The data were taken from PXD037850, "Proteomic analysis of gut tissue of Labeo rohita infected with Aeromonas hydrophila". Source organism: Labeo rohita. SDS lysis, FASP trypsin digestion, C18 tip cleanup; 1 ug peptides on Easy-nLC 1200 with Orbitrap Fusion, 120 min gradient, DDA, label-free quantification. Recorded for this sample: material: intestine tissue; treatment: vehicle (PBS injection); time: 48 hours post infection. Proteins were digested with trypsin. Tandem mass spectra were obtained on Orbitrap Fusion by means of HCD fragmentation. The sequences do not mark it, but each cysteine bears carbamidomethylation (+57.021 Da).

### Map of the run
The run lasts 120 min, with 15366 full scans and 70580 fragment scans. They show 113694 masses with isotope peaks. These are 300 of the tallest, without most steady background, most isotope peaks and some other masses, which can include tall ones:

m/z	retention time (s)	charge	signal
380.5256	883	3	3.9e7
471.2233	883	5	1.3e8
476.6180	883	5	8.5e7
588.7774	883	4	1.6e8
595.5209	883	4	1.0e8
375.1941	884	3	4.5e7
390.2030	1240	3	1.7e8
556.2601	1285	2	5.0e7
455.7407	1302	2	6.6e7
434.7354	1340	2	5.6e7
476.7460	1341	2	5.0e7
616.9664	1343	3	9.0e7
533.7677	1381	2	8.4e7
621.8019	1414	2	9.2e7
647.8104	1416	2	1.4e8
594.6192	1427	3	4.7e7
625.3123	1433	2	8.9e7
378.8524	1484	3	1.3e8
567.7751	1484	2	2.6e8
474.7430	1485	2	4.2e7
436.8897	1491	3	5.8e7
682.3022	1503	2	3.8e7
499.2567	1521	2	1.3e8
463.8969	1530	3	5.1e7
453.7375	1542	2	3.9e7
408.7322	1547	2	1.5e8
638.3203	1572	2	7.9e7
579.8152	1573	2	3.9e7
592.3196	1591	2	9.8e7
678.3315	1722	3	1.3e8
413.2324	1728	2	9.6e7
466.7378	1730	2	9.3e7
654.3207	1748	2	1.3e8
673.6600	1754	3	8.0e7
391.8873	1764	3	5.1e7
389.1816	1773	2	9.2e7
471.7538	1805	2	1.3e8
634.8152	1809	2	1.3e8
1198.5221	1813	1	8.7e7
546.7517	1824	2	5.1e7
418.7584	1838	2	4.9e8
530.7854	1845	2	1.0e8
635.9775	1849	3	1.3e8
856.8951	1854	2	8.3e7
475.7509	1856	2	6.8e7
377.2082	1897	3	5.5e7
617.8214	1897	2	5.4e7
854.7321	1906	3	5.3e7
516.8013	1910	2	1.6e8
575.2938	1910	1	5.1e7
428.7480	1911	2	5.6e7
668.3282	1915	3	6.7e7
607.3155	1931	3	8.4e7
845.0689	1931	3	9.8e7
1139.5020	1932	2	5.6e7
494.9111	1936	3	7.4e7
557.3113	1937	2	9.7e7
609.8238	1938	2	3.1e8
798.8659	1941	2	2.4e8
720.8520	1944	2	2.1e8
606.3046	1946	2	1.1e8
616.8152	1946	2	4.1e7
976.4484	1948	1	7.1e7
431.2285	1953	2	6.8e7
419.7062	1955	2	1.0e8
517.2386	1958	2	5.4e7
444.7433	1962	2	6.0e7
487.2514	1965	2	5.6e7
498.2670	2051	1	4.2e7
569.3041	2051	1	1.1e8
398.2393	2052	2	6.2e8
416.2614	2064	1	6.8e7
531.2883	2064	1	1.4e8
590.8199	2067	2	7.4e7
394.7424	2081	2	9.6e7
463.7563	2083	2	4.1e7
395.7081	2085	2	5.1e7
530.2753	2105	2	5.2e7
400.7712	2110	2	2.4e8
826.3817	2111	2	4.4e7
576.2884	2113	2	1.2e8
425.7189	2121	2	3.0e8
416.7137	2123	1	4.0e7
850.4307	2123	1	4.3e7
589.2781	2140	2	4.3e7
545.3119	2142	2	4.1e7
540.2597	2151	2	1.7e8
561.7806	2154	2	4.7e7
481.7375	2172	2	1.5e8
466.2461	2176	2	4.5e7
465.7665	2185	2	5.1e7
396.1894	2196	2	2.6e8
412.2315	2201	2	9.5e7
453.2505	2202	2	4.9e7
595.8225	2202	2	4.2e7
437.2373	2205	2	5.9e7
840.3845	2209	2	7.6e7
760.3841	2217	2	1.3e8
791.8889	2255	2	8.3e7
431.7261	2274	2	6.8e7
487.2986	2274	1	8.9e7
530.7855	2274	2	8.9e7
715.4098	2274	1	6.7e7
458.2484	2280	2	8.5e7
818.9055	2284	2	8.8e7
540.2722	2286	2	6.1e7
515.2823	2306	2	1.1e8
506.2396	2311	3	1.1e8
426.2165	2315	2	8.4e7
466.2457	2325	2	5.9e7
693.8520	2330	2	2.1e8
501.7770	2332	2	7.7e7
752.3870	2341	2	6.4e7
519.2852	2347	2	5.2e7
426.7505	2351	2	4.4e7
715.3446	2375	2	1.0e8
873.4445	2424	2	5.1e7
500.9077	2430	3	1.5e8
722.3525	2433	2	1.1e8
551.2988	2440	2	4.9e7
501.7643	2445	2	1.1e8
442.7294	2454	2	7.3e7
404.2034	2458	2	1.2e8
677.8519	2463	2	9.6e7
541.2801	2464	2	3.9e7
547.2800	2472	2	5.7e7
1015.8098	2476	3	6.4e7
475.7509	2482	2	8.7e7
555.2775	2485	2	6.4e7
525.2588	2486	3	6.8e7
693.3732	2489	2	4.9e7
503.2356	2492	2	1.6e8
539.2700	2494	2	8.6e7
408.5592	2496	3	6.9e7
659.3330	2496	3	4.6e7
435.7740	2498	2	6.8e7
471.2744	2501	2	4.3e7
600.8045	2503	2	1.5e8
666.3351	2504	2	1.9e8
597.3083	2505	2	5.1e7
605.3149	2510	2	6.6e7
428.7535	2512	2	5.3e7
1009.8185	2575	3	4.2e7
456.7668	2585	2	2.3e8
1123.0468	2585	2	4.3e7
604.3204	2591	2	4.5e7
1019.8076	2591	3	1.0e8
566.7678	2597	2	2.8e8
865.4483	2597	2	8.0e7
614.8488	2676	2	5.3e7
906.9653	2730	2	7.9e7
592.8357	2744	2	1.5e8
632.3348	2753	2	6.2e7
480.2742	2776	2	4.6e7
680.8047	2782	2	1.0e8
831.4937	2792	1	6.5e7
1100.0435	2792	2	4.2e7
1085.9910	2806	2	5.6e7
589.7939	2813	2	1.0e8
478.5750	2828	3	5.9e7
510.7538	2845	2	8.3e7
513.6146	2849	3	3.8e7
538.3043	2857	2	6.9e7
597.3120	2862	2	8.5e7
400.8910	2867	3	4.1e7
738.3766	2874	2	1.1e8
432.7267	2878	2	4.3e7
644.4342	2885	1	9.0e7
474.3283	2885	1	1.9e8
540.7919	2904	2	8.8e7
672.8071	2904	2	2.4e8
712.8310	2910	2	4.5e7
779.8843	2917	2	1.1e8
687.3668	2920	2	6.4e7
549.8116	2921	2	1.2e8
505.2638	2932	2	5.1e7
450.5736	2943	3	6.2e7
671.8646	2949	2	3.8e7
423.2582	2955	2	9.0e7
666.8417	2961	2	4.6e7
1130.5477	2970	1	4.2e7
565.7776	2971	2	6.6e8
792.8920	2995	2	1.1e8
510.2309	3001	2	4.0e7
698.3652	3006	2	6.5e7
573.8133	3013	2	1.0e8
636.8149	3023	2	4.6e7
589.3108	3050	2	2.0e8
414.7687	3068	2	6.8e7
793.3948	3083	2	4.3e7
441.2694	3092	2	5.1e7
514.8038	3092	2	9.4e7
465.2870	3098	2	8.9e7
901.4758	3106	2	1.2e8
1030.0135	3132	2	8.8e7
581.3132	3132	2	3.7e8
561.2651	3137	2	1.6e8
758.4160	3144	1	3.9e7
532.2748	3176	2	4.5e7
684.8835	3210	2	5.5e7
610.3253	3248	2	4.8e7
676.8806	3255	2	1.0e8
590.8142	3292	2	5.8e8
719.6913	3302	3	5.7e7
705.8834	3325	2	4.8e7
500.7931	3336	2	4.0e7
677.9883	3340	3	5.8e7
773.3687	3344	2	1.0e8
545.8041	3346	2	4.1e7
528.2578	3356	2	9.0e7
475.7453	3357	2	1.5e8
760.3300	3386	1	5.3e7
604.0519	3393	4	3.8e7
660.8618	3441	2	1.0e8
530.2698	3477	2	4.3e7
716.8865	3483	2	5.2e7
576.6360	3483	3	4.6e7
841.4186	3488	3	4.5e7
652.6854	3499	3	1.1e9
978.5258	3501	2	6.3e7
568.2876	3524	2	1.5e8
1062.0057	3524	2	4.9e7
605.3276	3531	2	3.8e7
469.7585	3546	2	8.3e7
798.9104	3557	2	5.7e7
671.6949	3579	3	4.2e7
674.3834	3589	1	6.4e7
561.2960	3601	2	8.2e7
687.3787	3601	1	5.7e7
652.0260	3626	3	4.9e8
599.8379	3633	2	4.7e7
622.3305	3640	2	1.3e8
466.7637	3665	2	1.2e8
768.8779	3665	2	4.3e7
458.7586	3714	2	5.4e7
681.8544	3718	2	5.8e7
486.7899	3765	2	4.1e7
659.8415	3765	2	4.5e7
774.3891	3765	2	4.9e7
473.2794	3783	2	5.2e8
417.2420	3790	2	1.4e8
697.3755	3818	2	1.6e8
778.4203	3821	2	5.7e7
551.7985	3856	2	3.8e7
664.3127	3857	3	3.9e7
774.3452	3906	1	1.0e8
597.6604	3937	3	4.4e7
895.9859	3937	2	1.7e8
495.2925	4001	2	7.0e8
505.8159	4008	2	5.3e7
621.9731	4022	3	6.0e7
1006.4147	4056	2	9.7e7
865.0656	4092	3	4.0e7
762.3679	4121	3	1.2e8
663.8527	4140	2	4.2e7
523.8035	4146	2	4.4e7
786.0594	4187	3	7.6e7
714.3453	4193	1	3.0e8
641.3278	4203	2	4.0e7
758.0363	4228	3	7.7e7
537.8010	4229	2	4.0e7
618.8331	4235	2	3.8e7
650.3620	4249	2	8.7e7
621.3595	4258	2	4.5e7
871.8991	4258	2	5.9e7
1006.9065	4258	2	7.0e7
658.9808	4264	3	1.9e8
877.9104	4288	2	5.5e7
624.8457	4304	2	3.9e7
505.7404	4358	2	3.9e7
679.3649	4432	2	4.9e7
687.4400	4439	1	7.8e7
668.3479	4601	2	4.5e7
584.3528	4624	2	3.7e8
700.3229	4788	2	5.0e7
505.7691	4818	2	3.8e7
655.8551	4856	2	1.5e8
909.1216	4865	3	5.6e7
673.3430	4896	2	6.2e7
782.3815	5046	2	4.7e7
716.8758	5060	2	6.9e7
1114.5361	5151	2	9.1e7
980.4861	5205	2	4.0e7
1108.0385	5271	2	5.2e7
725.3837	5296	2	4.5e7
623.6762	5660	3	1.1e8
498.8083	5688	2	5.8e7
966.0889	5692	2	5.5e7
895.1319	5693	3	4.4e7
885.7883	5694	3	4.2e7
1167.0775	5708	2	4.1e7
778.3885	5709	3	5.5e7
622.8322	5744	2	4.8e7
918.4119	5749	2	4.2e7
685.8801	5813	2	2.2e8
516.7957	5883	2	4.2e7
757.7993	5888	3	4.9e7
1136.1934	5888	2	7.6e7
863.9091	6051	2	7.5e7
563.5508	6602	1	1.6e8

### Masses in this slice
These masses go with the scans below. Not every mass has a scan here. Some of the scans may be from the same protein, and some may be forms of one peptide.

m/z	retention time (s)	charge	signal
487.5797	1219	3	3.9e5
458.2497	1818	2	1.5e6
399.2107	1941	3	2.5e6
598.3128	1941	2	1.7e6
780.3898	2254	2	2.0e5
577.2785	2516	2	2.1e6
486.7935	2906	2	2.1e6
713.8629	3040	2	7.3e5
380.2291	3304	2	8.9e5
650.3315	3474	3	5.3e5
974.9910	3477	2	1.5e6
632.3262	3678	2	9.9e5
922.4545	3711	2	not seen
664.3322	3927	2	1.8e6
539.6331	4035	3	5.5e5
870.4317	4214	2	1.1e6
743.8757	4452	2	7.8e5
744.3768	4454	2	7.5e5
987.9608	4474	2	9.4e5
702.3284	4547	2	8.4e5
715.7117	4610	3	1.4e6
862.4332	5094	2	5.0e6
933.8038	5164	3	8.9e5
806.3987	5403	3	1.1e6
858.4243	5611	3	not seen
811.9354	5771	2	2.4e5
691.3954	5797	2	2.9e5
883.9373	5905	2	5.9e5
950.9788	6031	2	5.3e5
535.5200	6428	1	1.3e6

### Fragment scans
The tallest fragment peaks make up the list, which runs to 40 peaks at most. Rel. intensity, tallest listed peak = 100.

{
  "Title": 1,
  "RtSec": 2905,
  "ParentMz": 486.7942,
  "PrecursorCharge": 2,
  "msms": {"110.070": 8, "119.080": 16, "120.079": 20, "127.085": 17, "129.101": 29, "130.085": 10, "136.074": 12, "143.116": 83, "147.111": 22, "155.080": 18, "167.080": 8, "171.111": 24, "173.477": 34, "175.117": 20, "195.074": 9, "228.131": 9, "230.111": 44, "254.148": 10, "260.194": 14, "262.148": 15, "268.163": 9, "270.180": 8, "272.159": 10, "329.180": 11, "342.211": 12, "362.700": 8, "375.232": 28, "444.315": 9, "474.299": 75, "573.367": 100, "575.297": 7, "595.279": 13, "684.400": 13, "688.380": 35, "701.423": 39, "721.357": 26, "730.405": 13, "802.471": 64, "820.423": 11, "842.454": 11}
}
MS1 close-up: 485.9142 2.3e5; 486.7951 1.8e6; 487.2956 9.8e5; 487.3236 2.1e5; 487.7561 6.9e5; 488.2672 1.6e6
Match: GITQVVISR 0.99
Source protein: Sidoreflexin (H4Q32_016380, A0ABQ8M6S0)
Peak annotations:
143.116  a2
171.111  b2
175.117  y1
228.131  internal QV
230.111  internal TQ
254.148  b3-18
262.148  y2
272.159  b3
329.180  internal TQV
342.211  y6-18^2
375.232  y3
474.299  y4
573.367  y5
684.400  y6-17
701.423  y6
802.471  y7

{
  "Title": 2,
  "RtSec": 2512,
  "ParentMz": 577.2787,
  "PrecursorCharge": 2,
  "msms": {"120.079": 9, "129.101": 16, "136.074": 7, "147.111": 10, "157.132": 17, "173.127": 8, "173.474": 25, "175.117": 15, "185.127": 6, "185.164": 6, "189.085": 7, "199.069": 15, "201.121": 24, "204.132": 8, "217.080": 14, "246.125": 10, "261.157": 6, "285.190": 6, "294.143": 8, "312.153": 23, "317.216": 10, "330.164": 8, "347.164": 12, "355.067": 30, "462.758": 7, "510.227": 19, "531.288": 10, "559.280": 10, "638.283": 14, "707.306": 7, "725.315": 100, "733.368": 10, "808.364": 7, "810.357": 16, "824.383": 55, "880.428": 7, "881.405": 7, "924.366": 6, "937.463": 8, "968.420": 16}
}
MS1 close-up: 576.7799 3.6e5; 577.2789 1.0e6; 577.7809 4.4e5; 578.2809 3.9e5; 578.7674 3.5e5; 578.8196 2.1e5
Match: ESIVSQYGDR 0.99
Source protein: Sidoreflexin (H4Q32_016380, A0ABQ8M6S0)
Peak annotations:
136.074  immonium Y
173.127  internal SI-28
175.117  y1
189.085  a2
199.069  b2-18
201.121  internal SI
217.080  b2
312.153  b3-18
330.164  b3
347.164  y3
510.227  y4
638.283  y5
707.306  y6-18
725.315  y6
824.383  y7
937.463  y8

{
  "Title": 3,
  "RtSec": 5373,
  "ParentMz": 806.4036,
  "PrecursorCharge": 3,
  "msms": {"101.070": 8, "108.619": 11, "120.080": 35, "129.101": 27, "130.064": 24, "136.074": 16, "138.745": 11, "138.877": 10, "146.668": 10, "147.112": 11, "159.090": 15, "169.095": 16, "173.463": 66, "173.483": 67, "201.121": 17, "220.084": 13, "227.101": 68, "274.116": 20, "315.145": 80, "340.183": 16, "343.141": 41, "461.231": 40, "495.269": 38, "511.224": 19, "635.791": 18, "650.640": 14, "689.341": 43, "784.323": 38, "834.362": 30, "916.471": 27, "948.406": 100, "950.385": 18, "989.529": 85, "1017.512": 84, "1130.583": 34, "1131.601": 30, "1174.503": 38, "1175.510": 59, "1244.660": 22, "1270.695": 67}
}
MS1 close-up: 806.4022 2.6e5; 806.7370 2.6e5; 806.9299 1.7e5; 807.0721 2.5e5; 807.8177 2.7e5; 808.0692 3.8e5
Match: ERENASFNPEILTNILDGGAEK 0.90
Source protein: Acyl-coenzyme A oxidase (H4Q32_011987, A0ABQ8MKT5)
Peak annotations:
120.080  immonium F
129.101  y1-18
147.112  y1
340.183  internal PEI
461.231  y5
511.224  b4-18
689.341  y7
834.362  b7
916.471  y9
948.406  b8
1017.512  y10
1174.503  b10

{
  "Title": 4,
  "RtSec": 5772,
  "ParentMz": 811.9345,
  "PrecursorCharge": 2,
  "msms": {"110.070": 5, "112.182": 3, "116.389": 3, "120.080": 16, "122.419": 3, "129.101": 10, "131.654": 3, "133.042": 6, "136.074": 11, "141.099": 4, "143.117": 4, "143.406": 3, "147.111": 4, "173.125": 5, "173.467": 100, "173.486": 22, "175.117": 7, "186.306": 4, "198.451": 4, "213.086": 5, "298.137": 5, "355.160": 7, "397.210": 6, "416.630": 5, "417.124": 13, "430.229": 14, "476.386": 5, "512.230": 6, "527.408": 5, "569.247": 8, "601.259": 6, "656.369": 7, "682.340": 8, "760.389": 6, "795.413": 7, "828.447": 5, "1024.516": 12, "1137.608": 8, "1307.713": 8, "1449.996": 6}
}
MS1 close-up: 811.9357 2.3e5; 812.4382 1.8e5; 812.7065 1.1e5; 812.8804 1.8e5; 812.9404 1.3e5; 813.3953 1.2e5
Match: ESVGLLTQLLGDYSK 0.99
Source protein: ADP-ribosylation factor-binding protein GGA1 (H4Q32_011963, A0ABQ8MKQ8)
Peak annotations:
129.101  y1-18
136.074  immonium Y
147.111  y1
298.137  b3-18
355.160  b4-18
397.210  y3
512.230  y4
569.247  y5
682.340  y6
795.413  y7
828.447  b8
1024.516  y9
1137.608  y10
1307.713  y12

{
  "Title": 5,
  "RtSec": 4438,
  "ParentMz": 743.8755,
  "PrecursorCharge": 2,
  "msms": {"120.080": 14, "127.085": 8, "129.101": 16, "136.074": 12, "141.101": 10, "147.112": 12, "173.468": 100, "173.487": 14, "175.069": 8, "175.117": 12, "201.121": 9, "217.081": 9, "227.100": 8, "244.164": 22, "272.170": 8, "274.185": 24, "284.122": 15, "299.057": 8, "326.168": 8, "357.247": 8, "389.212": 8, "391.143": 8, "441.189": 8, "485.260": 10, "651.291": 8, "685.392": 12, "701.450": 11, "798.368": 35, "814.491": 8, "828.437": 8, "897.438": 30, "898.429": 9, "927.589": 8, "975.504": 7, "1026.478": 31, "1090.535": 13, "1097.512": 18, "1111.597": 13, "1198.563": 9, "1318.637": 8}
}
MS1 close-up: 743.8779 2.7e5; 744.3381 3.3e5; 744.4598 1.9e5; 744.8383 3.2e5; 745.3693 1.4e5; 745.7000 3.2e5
Match: APDLDFEGPEVGLK 0.90
Source protein: Neuroblast differentiation-associated AHNAK isoform X1 (ROHU_014475, A0A498NU79)
Peak annotations:
120.080  immonium F
129.101  y1-18
141.101  a2
147.112  y1
284.122  b3
828.437  y8
975.504  y9
1090.535  y10
1318.637  y12

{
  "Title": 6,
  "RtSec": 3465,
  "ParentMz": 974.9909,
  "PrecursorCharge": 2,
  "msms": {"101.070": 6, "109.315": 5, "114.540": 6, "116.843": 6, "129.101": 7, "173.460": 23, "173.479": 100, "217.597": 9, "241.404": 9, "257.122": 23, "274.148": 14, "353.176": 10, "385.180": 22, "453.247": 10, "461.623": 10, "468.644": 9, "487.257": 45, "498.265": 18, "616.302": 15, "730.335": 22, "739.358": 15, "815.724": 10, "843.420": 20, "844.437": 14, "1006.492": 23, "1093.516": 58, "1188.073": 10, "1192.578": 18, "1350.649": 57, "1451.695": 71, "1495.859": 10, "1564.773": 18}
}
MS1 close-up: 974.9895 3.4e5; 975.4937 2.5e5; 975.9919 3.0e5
Match: AGQQLTGTVSYLNEPQSR 0.99
Source protein: Acyl-coenzyme A oxidase (H4Q32_011987, A0ABQ8MKT5)
Peak annotations:
101.070  a2
257.122  b3
385.180  b4
487.257  y4
498.265  b5
616.302  y5
730.335  y6
739.358  b8-18
843.420  y7
1006.492  y8
1093.516  y9
1192.578  y10
1350.649  y12
1451.695  y13
1564.773  y14

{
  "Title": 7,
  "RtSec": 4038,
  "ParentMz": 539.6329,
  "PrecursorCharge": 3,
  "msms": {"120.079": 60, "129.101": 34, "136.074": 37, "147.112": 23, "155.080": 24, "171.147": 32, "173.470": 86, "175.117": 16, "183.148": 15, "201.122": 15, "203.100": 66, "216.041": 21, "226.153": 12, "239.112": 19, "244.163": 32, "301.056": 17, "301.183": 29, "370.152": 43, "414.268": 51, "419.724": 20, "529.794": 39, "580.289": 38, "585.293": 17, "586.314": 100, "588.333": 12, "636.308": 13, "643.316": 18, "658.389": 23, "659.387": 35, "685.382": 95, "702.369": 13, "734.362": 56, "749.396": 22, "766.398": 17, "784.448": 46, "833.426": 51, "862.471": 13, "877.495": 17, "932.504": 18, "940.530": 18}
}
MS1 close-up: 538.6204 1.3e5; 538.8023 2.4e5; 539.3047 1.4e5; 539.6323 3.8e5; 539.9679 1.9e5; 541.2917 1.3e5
Match: THMPLPGVVVGDIGPK 0.99
Source protein: Acyl-coenzyme A oxidase (H4Q32_011987, A0ABQ8MKT5)
Peak annotations:
129.101  y1-18
147.112  y1
155.080  internal PG
226.153  y2-18
239.112  b2
244.163  y2
301.183  y3
370.152  b3
414.268  y4
580.289  b5
586.314  y6
685.382  y7
734.362  b7
784.448  y8
833.426  b8
932.504  b9
940.530  y10

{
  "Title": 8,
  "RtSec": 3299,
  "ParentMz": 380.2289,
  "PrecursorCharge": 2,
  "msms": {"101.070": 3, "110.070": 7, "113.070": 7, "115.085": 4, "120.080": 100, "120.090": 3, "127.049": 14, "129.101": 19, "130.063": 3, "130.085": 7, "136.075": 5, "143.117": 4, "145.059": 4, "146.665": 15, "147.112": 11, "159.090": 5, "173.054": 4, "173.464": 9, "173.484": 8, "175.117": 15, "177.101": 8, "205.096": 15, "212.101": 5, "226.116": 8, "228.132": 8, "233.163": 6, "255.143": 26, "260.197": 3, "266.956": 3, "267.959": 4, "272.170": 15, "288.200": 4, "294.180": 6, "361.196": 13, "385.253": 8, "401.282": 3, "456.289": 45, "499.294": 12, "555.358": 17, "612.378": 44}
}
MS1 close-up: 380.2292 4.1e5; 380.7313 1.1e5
Match: FGVALPR 0.99
Source protein: Neuroblast differentiation-associated AHNAK isoform X1 (ROHU_014475, A0A498NU79)
Peak annotations:
120.080  immonium F
175.117  y1
177.101  a2
205.096  b2
228.132  internal GVA
255.143  y2-17
272.170  y2
385.253  y3
456.289  y4
555.358  y5
612.378  y6

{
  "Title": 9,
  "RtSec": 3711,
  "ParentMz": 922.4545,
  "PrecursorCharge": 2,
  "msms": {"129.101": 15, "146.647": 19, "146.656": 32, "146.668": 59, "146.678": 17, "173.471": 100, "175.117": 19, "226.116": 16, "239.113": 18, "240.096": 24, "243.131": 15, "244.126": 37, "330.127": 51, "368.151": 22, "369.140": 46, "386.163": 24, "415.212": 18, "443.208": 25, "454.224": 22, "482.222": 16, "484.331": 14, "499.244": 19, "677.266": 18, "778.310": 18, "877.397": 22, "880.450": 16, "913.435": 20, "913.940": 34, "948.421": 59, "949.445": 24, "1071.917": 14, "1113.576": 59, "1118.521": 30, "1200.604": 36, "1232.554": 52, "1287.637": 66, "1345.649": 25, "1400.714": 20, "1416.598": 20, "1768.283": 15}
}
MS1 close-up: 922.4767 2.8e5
Match: QQEILNGIAVTDEDGNK 0.99
Source protein: Sidoreflexin (H4Q32_016380, A0ABQ8M6S0)
Peak annotations:
129.101  y1-18
239.113  b2-18
240.096  b2-17
243.131  internal EI
244.126  y2-17
368.151  b3-18
369.140  b3-17
386.163  b3
482.222  b4-17
499.244  b4
677.266  y6
778.310  y7
877.397  y8
913.435  parent-18^2
913.940  parent-17^2
948.421  y9
1118.521  y11
1232.554  y12
1345.649  y13
Looks chimeric with: AEEILSSPEQSSTPVLR/2 at m/z 921.98, with y1 175.117, b3 330.127, b4 443.208, y10 1113.576, y11 1200.604, y12 1287.637

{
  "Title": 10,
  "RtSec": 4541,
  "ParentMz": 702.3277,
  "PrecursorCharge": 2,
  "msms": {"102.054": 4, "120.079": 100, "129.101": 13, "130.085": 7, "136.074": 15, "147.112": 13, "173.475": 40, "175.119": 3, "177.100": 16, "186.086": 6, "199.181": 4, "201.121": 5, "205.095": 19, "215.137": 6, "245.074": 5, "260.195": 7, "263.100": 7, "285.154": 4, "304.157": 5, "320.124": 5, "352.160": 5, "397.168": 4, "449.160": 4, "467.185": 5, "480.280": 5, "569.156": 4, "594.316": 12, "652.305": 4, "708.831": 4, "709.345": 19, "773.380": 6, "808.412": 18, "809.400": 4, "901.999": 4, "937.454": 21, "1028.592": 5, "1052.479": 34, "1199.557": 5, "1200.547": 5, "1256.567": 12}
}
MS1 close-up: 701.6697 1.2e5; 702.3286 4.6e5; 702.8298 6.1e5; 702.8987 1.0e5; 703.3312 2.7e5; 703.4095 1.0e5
Match: FGFDEVDNGYLK 0.99
Source protein: Acyl-coenzyme A oxidase (H4Q32_011987, A0ABQ8MKT5)
Peak annotations:
102.054  immonium E
120.079  immonium F
129.101  y1-18
130.085  y1-17
136.074  immonium Y
147.112  y1
177.100  a2
205.095  b2
245.074  internal DE
260.195  y2
263.100  internal FD
320.124  internal GFD
352.160  b3
449.160  internal GFDE
467.185  b4
480.280  y4
594.316  y5
709.345  y6
808.412  y7
937.454  y8
1052.479  y9
1256.567  y11

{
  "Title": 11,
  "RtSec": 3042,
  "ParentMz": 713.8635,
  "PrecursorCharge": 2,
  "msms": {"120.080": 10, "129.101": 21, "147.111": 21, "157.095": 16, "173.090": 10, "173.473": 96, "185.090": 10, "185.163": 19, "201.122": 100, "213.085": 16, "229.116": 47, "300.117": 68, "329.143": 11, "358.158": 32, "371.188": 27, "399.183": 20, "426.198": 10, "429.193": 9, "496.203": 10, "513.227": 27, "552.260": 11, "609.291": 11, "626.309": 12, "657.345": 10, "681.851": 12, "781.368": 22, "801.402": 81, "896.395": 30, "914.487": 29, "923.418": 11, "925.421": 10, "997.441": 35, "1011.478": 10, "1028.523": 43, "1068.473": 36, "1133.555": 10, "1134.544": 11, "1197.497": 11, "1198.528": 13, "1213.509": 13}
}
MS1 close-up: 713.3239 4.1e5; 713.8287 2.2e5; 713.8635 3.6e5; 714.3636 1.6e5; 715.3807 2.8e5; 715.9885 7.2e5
Match: SPDVNISGPDANIK 0.99
Source protein: Neuroblast differentiation-associated AHNAK isoform X1 (ROHU_014475, A0A498NU79)
Peak annotations:
129.101  y1-18
147.111  y1
157.095  a2
185.090  b2
300.117  b3
329.143  internal DVN
371.188  a4
399.183  b4
496.203  b5-17
513.227  b5
609.291  b6-17
626.309  b6
657.345  y6
801.402  y8
914.487  y9
1028.523  y10

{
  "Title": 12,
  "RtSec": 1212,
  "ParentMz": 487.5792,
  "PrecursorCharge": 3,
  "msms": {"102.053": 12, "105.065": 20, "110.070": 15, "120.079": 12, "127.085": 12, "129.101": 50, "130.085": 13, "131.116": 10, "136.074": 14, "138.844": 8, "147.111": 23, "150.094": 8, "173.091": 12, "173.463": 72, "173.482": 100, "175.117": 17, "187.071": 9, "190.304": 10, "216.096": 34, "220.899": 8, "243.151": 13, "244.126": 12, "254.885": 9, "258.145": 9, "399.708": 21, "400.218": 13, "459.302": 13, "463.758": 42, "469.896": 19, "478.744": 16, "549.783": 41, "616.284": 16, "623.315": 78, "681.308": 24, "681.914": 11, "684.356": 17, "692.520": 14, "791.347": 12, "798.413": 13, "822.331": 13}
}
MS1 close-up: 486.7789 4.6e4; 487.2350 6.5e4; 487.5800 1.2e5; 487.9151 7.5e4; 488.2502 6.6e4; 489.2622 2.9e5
Match: SQFGDKPSEGRPR 0.99
Source protein: DNA-directed RNA polymerase II subunit E (H4Q32_000397, A0ABQ8LKE8)
Peak annotations:
102.053  immonium E
120.079  immonium F
175.117  y1
216.096  b2
243.151  y4^2
399.708  y7^2
463.758  y8^2
549.783  y10^2
623.315  y11^2
798.413  y7

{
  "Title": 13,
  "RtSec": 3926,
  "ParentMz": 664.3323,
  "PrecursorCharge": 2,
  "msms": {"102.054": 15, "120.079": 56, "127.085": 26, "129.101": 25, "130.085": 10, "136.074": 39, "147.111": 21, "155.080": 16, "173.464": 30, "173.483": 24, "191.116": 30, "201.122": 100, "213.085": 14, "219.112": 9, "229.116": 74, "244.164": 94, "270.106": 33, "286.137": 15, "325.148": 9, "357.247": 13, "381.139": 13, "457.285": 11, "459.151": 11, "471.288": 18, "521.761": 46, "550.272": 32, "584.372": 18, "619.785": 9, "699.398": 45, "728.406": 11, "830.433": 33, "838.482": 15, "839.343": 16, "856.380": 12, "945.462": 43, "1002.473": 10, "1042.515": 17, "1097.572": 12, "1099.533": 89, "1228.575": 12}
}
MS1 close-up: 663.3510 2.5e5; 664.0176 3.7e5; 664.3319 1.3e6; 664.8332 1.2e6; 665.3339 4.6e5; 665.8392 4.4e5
Match: VEGPDMDINLPK 0.99
Source protein: Neuroblast differentiation-associated AHNAK isoform X1 (ROHU_014475, A0A498NU79)
Peak annotations:
102.054  immonium E
127.085  internal GP-28
129.101  y1-18
130.085  y1-17
147.111  y1
155.080  internal GP
201.122  a2
213.085  internal PD
229.116  b2
244.164  y2
270.106  internal GPD
286.137  b3
357.247  y3
459.151  internal PDMD
471.288  y4
521.761  y9^2
550.272  y10^2
584.372  y5
699.398  y6
830.433  y7
945.462  y8
1042.515  y9
1099.533  y10
1228.575  y11

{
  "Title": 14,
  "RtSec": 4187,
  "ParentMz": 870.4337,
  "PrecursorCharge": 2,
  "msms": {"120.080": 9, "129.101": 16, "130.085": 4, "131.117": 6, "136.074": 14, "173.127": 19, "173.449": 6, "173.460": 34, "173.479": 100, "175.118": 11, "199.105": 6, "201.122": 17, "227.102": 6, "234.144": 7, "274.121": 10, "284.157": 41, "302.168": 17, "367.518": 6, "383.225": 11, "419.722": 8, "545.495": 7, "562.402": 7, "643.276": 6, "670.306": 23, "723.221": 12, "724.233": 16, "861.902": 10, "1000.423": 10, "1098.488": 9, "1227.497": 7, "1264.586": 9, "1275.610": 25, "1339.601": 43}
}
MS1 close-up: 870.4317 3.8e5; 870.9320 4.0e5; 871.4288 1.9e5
Match: SLTVPELTQQM[Oxidation]FDSK 0.90
Source protein: a variant or close relative of Tubulin beta chain (H4Q32_021170, A0ABQ8M2F9)
Peak annotations:
120.080  immonium F
129.101  y1-18
130.085  y1-17
173.127  a2
199.105  internal PE-28
201.122  b2
227.102  internal PE
234.144  y2
284.157  b3-18
302.168  b3
383.225  b4-18
643.276  y5
670.306  y11^2
861.902  parent-17^2
1000.423  y8
1275.610  y11-64
1339.601  y11

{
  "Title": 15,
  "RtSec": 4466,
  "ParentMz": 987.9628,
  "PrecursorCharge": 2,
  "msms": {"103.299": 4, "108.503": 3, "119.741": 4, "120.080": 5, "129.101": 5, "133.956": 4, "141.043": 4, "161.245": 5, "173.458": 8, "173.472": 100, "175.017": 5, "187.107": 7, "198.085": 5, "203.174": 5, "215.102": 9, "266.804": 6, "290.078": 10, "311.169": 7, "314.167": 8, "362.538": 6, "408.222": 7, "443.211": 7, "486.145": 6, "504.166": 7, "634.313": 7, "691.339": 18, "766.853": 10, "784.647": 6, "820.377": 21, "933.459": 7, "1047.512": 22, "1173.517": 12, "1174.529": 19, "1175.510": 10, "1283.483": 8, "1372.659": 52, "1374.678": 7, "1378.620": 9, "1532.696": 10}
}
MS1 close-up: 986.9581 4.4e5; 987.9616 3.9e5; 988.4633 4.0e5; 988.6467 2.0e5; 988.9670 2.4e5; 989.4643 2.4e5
Match: VDVECPDINIEGPEGGFK 0.99
Source protein: Neuroblast differentiation-associated AHNAK isoform X1 (ROHU_014475, A0A498NU79)
Peak annotations:
120.080  immonium F
129.101  y1-18
187.107  a2
215.102  b2
290.078  internal EC
314.167  b3
408.222  y4
443.211  b4
634.313  y6
691.339  y7
766.853  y14^2
820.377  y8
933.459  y9
1047.512  y10
1372.659  y13
1532.696  y14

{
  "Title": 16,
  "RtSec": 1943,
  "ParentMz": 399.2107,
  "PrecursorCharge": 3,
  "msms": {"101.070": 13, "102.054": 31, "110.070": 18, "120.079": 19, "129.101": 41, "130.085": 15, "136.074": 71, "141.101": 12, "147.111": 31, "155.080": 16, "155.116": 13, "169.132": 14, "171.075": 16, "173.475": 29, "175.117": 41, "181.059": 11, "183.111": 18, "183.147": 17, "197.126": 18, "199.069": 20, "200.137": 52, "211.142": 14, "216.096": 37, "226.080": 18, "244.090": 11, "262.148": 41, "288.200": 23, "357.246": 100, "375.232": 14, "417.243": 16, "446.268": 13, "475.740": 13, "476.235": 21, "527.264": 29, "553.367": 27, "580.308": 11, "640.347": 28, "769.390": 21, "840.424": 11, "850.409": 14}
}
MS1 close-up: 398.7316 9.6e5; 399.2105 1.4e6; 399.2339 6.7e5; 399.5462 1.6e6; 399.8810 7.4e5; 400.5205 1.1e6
Match: NLQAELQHSR 0.99
Source protein: Acyl-coenzyme A oxidase (H4Q32_011987, A0ABQ8MKT5)
Peak annotations:
101.070  immonium Q
102.054  immonium E
110.070  immonium H
175.117  y1
200.137  a2
262.148  y2
475.740  y8-18^2
476.235  y8-17^2
527.264  y4
640.347  y5
769.390  y6
840.424  y7

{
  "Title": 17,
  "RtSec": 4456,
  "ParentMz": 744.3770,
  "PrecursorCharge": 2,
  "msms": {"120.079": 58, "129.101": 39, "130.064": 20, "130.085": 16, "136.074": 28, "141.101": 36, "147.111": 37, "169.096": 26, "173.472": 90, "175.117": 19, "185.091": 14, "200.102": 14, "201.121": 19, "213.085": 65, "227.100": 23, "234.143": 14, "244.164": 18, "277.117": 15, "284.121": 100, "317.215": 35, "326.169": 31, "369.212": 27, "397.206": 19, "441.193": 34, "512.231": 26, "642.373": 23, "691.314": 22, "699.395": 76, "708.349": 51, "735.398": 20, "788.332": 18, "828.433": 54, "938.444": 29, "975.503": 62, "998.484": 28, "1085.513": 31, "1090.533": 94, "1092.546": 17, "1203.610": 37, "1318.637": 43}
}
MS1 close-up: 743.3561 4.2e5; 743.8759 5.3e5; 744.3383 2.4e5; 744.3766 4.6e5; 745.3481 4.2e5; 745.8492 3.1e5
Match: APDLDFEGPEVGLK selected as M+1 0.99
Source protein: Neuroblast differentiation-associated AHNAK isoform X1 (ROHU_014475, A0A498NU79)
Peak annotations:
120.079  immonium F
129.101  y1-18
130.085  y1-17
141.101  a2
147.111  y1
169.096  b2
185.091  internal PD-28
213.085  internal PD
227.100  internal PE
277.117  internal FE
284.121  b3
317.215  y3
326.169  internal PDL
397.206  b4
441.193  internal PDLD
512.231  b5
642.373  y6
699.395  y7
708.349  y13^2
788.332  b7
828.433  y8
975.503  y9
1090.533  y10
1203.610  y11
1318.637  y12

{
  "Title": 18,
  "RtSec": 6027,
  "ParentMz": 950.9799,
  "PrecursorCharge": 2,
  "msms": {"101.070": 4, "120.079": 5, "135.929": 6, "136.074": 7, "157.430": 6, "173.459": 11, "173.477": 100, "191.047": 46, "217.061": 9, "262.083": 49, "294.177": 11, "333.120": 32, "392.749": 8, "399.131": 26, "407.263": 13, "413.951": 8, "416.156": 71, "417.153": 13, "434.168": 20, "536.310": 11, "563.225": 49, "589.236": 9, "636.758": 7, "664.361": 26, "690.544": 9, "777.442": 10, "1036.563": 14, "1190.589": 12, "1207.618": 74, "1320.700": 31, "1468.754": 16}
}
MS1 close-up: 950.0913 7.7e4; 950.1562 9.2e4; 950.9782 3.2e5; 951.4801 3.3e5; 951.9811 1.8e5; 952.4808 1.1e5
Match: M[Oxidation]ASTFIGNNTAIQEIFK 0.90
Source protein: a variant or close relative of Tubulin beta chain (H4Q32_021170, A0ABQ8M2F9)
Peak annotations:
101.070  immonium Q
120.079  immonium F
294.177  y2
407.263  y3
536.310  y4
664.361  y5
777.442  y6

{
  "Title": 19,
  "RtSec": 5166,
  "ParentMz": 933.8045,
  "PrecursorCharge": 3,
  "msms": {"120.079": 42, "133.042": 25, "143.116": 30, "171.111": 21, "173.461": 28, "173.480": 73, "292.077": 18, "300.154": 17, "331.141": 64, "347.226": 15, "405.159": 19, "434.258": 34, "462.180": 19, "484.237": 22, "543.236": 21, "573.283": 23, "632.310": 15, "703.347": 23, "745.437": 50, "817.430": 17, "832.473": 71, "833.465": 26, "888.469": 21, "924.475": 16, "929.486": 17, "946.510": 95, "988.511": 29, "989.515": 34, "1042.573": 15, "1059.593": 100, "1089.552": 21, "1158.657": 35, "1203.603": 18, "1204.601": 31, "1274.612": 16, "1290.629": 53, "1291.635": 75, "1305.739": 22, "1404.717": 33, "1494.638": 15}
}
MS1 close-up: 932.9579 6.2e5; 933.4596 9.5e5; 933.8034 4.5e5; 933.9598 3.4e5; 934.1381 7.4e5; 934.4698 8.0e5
Match: GLETTATYDPSTQEFVLNSPTISSIK 0.90
Source protein: Acyl-coenzyme A oxidase (H4Q32_011987, A0ABQ8MKT5)
Peak annotations:
120.079  immonium F
143.116  a2
171.111  b2
300.154  b3
347.226  y3
434.258  y4
484.237  b5-18
543.236  internal PSTQE
573.283  b6
745.437  y7
832.473  y8
924.475  y17^2
929.486  y9-17
946.510  y9
1042.573  y10-17
1059.593  y10
1158.657  y11
1305.739  y12
1494.638  b14
Looks chimeric with: AVCMLSNTTAIAEAWAR/2 at m/z 932.96, with b3 331.141, b4 462.180, y5 632.310, y6 703.347, y9 988.511, y10 1089.552, y11 1203.603, y12 1290.629

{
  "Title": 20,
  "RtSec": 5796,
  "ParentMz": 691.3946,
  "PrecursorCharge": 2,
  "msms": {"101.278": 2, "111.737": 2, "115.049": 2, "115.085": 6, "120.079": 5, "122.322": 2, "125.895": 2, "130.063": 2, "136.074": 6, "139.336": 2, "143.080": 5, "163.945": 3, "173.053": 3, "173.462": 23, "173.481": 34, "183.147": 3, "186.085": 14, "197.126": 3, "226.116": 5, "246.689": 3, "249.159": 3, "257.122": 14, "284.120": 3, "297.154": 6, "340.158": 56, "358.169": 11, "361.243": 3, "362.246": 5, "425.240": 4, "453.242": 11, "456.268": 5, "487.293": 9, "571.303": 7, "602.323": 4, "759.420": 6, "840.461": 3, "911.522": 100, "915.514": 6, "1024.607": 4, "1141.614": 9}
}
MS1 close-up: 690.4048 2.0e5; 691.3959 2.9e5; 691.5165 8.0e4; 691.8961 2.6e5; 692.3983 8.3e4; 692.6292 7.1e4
Match: [Carbamyl]-AAATIPVLDLAQR 0.90
Source protein: NADH dehydrogenase [ubiquinone] flavoprotein 2, mitochondrial (ROHU_021711, A0A498N051)
Peak annotations:
115.049  b1
115.085  internal AA-28
143.080  internal AA
186.085  b2
197.126  internal PV
257.122  b3
340.158  b4-18
358.169  b4
453.242  b5-18
456.268  y8^2
487.293  y4
602.323  y5
911.522  y8
1024.607  y9

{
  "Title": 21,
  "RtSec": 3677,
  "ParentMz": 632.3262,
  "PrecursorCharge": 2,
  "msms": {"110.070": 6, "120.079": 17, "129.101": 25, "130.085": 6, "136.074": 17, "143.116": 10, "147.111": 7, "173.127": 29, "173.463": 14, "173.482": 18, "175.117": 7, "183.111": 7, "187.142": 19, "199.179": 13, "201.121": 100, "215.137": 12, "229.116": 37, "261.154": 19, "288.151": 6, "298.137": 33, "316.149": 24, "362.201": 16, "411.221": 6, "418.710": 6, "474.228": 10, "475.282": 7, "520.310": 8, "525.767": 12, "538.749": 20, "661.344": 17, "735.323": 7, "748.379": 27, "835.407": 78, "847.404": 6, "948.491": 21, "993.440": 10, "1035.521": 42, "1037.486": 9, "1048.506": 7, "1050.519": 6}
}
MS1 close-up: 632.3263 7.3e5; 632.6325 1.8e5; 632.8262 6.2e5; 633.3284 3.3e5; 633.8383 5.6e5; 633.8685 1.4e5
Match: DLSLSSGELTGGK 0.99
Source protein: Neuroblast differentiation-associated AHNAK isoform X1 (ROHU_014475, A0A498NU79)
Peak annotations:
129.101  y1-18
130.085  y1-17
147.111  y1
187.142  internal LT-28
201.121  a2
215.137  internal LT
229.116  b2
261.154  y3
288.151  a3
298.137  b3-18
316.149  b3
362.201  y4
411.221  b4-18
475.282  y5
661.344  y7
748.379  y8
835.407  y9
948.491  y10
1035.521  y11

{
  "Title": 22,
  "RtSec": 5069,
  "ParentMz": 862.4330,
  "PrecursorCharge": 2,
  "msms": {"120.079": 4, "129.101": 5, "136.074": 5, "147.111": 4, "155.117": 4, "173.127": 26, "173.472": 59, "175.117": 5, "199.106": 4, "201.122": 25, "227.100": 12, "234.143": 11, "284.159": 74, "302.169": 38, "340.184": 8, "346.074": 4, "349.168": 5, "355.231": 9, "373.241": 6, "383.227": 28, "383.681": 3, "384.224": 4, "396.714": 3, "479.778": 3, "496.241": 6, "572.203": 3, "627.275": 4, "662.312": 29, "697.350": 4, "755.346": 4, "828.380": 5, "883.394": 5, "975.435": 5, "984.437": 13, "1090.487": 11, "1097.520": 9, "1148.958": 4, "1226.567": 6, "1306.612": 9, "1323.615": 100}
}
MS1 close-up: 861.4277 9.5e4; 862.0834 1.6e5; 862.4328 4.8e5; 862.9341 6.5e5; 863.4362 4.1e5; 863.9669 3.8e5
Compared with scan 14, the neutral mass is about 16.00 Da lighter. Recurring here: scan 14's b2, b3 and y2. Shifted by that mass, divided by the ion's charge: that scan's y5 to 627.275, y8 to 984.437, y11 to 1323.615, y11^2 to 662.312.
Match: SLTVPELTQQMFDSK 0.99
Source protein: a variant or close relative of Tubulin beta chain (H4Q32_021170, A0ABQ8M2F9)
Peak annotations:
120.079  immonium F
129.101  y1-18
147.111  y1
173.127  a2
199.106  internal PE-28
201.122  b2
227.100  internal PE
234.143  y2
284.159  b3-18
302.169  b3
340.184  internal PEL
349.168  y3
383.227  b4-18
496.241  y4
627.275  y5
662.312  y11^2
697.350  internal PELTQQ
883.394  y7
984.437  y8
1097.520  y9
1226.567  y10
1323.615  y11

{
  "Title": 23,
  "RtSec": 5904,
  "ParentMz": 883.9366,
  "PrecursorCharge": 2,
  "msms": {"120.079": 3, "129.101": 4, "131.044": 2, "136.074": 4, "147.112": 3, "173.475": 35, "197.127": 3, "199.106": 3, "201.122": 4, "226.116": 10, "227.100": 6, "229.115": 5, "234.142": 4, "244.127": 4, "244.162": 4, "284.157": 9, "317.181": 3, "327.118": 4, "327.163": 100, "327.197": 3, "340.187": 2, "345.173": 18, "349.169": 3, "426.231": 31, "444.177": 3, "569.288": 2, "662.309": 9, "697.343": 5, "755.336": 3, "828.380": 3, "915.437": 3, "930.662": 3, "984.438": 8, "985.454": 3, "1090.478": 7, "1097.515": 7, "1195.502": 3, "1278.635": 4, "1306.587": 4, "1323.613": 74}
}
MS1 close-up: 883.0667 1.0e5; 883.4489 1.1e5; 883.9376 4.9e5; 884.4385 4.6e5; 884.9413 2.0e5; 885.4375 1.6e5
Compared with scan 22, the neutral mass is about 43.01 Da heavier. The peaks in common include scan 22's y1, y2, y3, y8, y9, y11 and y11^2. Moved by the same mass: that scan's b2 to 244.127, b3 to 345.173.
Match: [Carbamyl]-SLTVPELTQQMFDSK 0.90
Source protein: a variant or close relative of Tubulin beta chain (H4Q32_021170, A0ABQ8M2F9)
Peak annotations:
120.079  immonium F
129.101  y1-18
131.044  b1
147.112  y1
197.127  internal VP
199.106  internal PE-28
201.122  internal TV
226.116  b2-18
227.100  internal PE
234.142  y2
244.127  b2
317.181  a3
327.163  b3-18
345.173  b3
349.169  y3
426.231  b4-18
569.288  internal PELTQ
662.309  y11^2
697.343  internal PELTQQ
755.336  y6
984.438  y8
1097.515  y9
1306.587  y11-17
1323.613  y11

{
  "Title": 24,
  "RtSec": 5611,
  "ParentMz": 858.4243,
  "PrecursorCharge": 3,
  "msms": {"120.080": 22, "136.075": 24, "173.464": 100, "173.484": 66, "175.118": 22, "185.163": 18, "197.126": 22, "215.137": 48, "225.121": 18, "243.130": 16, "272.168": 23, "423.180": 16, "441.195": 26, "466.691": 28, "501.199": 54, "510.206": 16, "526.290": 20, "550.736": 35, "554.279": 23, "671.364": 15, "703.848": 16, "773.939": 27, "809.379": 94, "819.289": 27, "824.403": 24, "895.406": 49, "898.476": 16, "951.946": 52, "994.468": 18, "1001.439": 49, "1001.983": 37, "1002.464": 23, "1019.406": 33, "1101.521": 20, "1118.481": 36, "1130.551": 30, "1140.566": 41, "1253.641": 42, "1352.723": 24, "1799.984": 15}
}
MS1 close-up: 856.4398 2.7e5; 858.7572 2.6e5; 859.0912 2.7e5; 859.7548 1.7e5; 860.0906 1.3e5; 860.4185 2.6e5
Match: EIESLVIGDPDFQHEDLNFLSR 0.90
Source protein: Acyl-coenzyme A oxidase (H4Q32_011987, A0ABQ8MKT5)
Peak annotations:
120.080  immonium F
175.118  y1
215.137  a2
225.121  b2-18
243.130  b2
441.195  b4-18
554.279  b5-18
671.364  b6
809.379  y13^2
895.406  y15^2
951.946  y16^2
1130.551  y9

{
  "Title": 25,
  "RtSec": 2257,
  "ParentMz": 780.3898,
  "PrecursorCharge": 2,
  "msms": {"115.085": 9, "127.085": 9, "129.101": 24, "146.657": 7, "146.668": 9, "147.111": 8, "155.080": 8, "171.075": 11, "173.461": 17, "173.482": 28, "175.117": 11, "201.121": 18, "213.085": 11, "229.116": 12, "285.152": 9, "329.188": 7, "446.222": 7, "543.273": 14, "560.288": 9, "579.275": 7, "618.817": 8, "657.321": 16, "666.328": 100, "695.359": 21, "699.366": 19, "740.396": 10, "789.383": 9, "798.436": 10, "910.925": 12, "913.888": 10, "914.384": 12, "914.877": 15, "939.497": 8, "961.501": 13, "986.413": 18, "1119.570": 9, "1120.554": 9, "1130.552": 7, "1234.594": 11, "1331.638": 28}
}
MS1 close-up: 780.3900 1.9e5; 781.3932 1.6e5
Match: VEPDGTYVRPPSDK 0.99
Source protein: Acyl-coenzyme A oxidase (H4Q32_011987, A0ABQ8MKT5)
Peak annotations:
129.101  y1-18
147.111  y1
201.121  a2
213.085  internal PD
229.116  b2
446.222  y4
543.273  y5
560.288  y10^2
657.321  y12-18^2
666.328  y12^2
699.366  y6
798.436  y7
961.501  y8
1119.570  y10
1234.594  y11
1331.638  y12

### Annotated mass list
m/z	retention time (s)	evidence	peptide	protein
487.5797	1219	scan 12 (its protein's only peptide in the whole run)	SQFGDKPSEGRPR	DNA-directed RNA polymerase II subunit E (A0ABQ8LKE8) (rests on one peptide)
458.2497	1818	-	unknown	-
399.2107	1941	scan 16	NLQAELQHSR	Acyl-coenzyme A oxidase (A0ABQ8MKT5)
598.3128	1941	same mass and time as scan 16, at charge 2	NLQAELQHSR	Acyl-coenzyme A oxidase (A0ABQ8MKT5)
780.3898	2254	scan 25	VEPDGTYVRPPSDK	Acyl-coenzyme A oxidase (A0ABQ8MKT5)
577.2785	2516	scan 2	ESIVSQYGDR	Sidoreflexin (A0ABQ8M6S0)
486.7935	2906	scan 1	GITQVVISR	Sidoreflexin (A0ABQ8M6S0)
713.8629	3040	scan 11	SPDVNISGPDANIK	Neuroblast differentiation-associated AHNAK isoform X1 (A0A498NU79)
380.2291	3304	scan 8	FGVALPR	Neuroblast differentiation-associated AHNAK isoform X1 (A0A498NU79)
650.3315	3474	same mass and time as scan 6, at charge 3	AGQQLTGTVSYLNEPQSR	Acyl-coenzyme A oxidase (A0ABQ8MKT5)
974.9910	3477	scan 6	AGQQLTGTVSYLNEPQSR	Acyl-coenzyme A oxidase (A0ABQ8MKT5)
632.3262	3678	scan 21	DLSLSSGELTGGK	Neuroblast differentiation-associated AHNAK isoform X1 (A0A498NU79)
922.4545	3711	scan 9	QQEILNGIAVTDEDGNK	Sidoreflexin (A0ABQ8M6S0)
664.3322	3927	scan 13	VEGPDMDINLPK	Neuroblast differentiation-associated AHNAK isoform X1 (A0A498NU79)
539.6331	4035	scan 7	THMPLPGVVVGDIGPK	Acyl-coenzyme A oxidase (A0ABQ8MKT5)
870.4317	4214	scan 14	SLTVPELTQQM[Oxidation]FDSK	a variant or close relative of Tubulin beta chain (A0ABQ8M2F9)
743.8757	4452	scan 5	APDLDFEGPEVGLK	Neuroblast differentiation-associated AHNAK isoform X1 (A0A498NU79)
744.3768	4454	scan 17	APDLDFEGPEVGLK selected as M+1	Neuroblast differentiation-associated AHNAK isoform X1 (A0A498NU79)
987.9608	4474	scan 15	VDVECPDINIEGPEGGFK	Neuroblast differentiation-associated AHNAK isoform X1 (A0A498NU79)
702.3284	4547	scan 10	FGFDEVDNGYLK	Acyl-coenzyme A oxidase (A0ABQ8MKT5)
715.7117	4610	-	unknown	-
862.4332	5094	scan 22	SLTVPELTQQMFDSK	a variant or close relative of Tubulin beta chain (A0ABQ8M2F9)
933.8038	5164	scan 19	GLETTATYDPSTQEFVLNSPTISSIK	Acyl-coenzyme A oxidase (A0ABQ8MKT5)
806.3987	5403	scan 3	ERENASFNPEILTNILDGGAEK	Acyl-coenzyme A oxidase (A0ABQ8MKT5)
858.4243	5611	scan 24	EIESLVIGDPDFQHEDLNFLSR	Acyl-coenzyme A oxidase (A0ABQ8MKT5)
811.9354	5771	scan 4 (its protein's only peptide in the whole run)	ESVGLLTQLLGDYSK	ADP-ribosylation factor-binding protein GGA1 (A0ABQ8MKQ8) (rests on one peptide)
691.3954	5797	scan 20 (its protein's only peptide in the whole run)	[Carbamyl]-AAATIPVLDLAQR	NADH dehydrogenase [ubiquinone] flavoprotein 2, mitochondrial (A0A498N051) (rests on one peptide)
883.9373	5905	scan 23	[Carbamyl]-SLTVPELTQQMFDSK	a variant or close relative of Tubulin beta chain (A0ABQ8M2F9)
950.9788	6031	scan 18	M[Oxidation]ASTFIGNNTAIQEIFK	a variant or close relative of Tubulin beta chain (A0ABQ8M2F9)
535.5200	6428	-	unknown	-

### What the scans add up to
- Scans 1, 2 and 9: 3 peptides of Sidoreflexin (H4Q32_016380, A0ABQ8M6S0). These scans cover residues 196-212, 223-231 and 302-311 of its 321 residues.
- Scans 3, 6, 7, 10, 16, 19, 24 and 25: 8 peptides of Acyl-coenzyme A oxidase (H4Q32_011987, A0ABQ8MKT5). These scans cover residues 8-29, 35-56, 214-239, 277-304, 322-335, 443-460 and 499-508 of its 654 residues.
- Scans 5, 8, 11, 13, 15, 17 and 21: 6 peptides of Neuroblast differentiation-associated AHNAK isoform X1 (ROHU_014475, A0A498NU79). These scans cover residues 2092-2103, 2297-2314, 2564-2577, 2613-2626, 2904-2910 and 2990-3002 of its 3796 residues.
- Scans 14, 18, 22 and 23: 2 peptides of Tubulin beta chain (H4Q32_021170, A0ABQ8M2F9) or of its close relatives.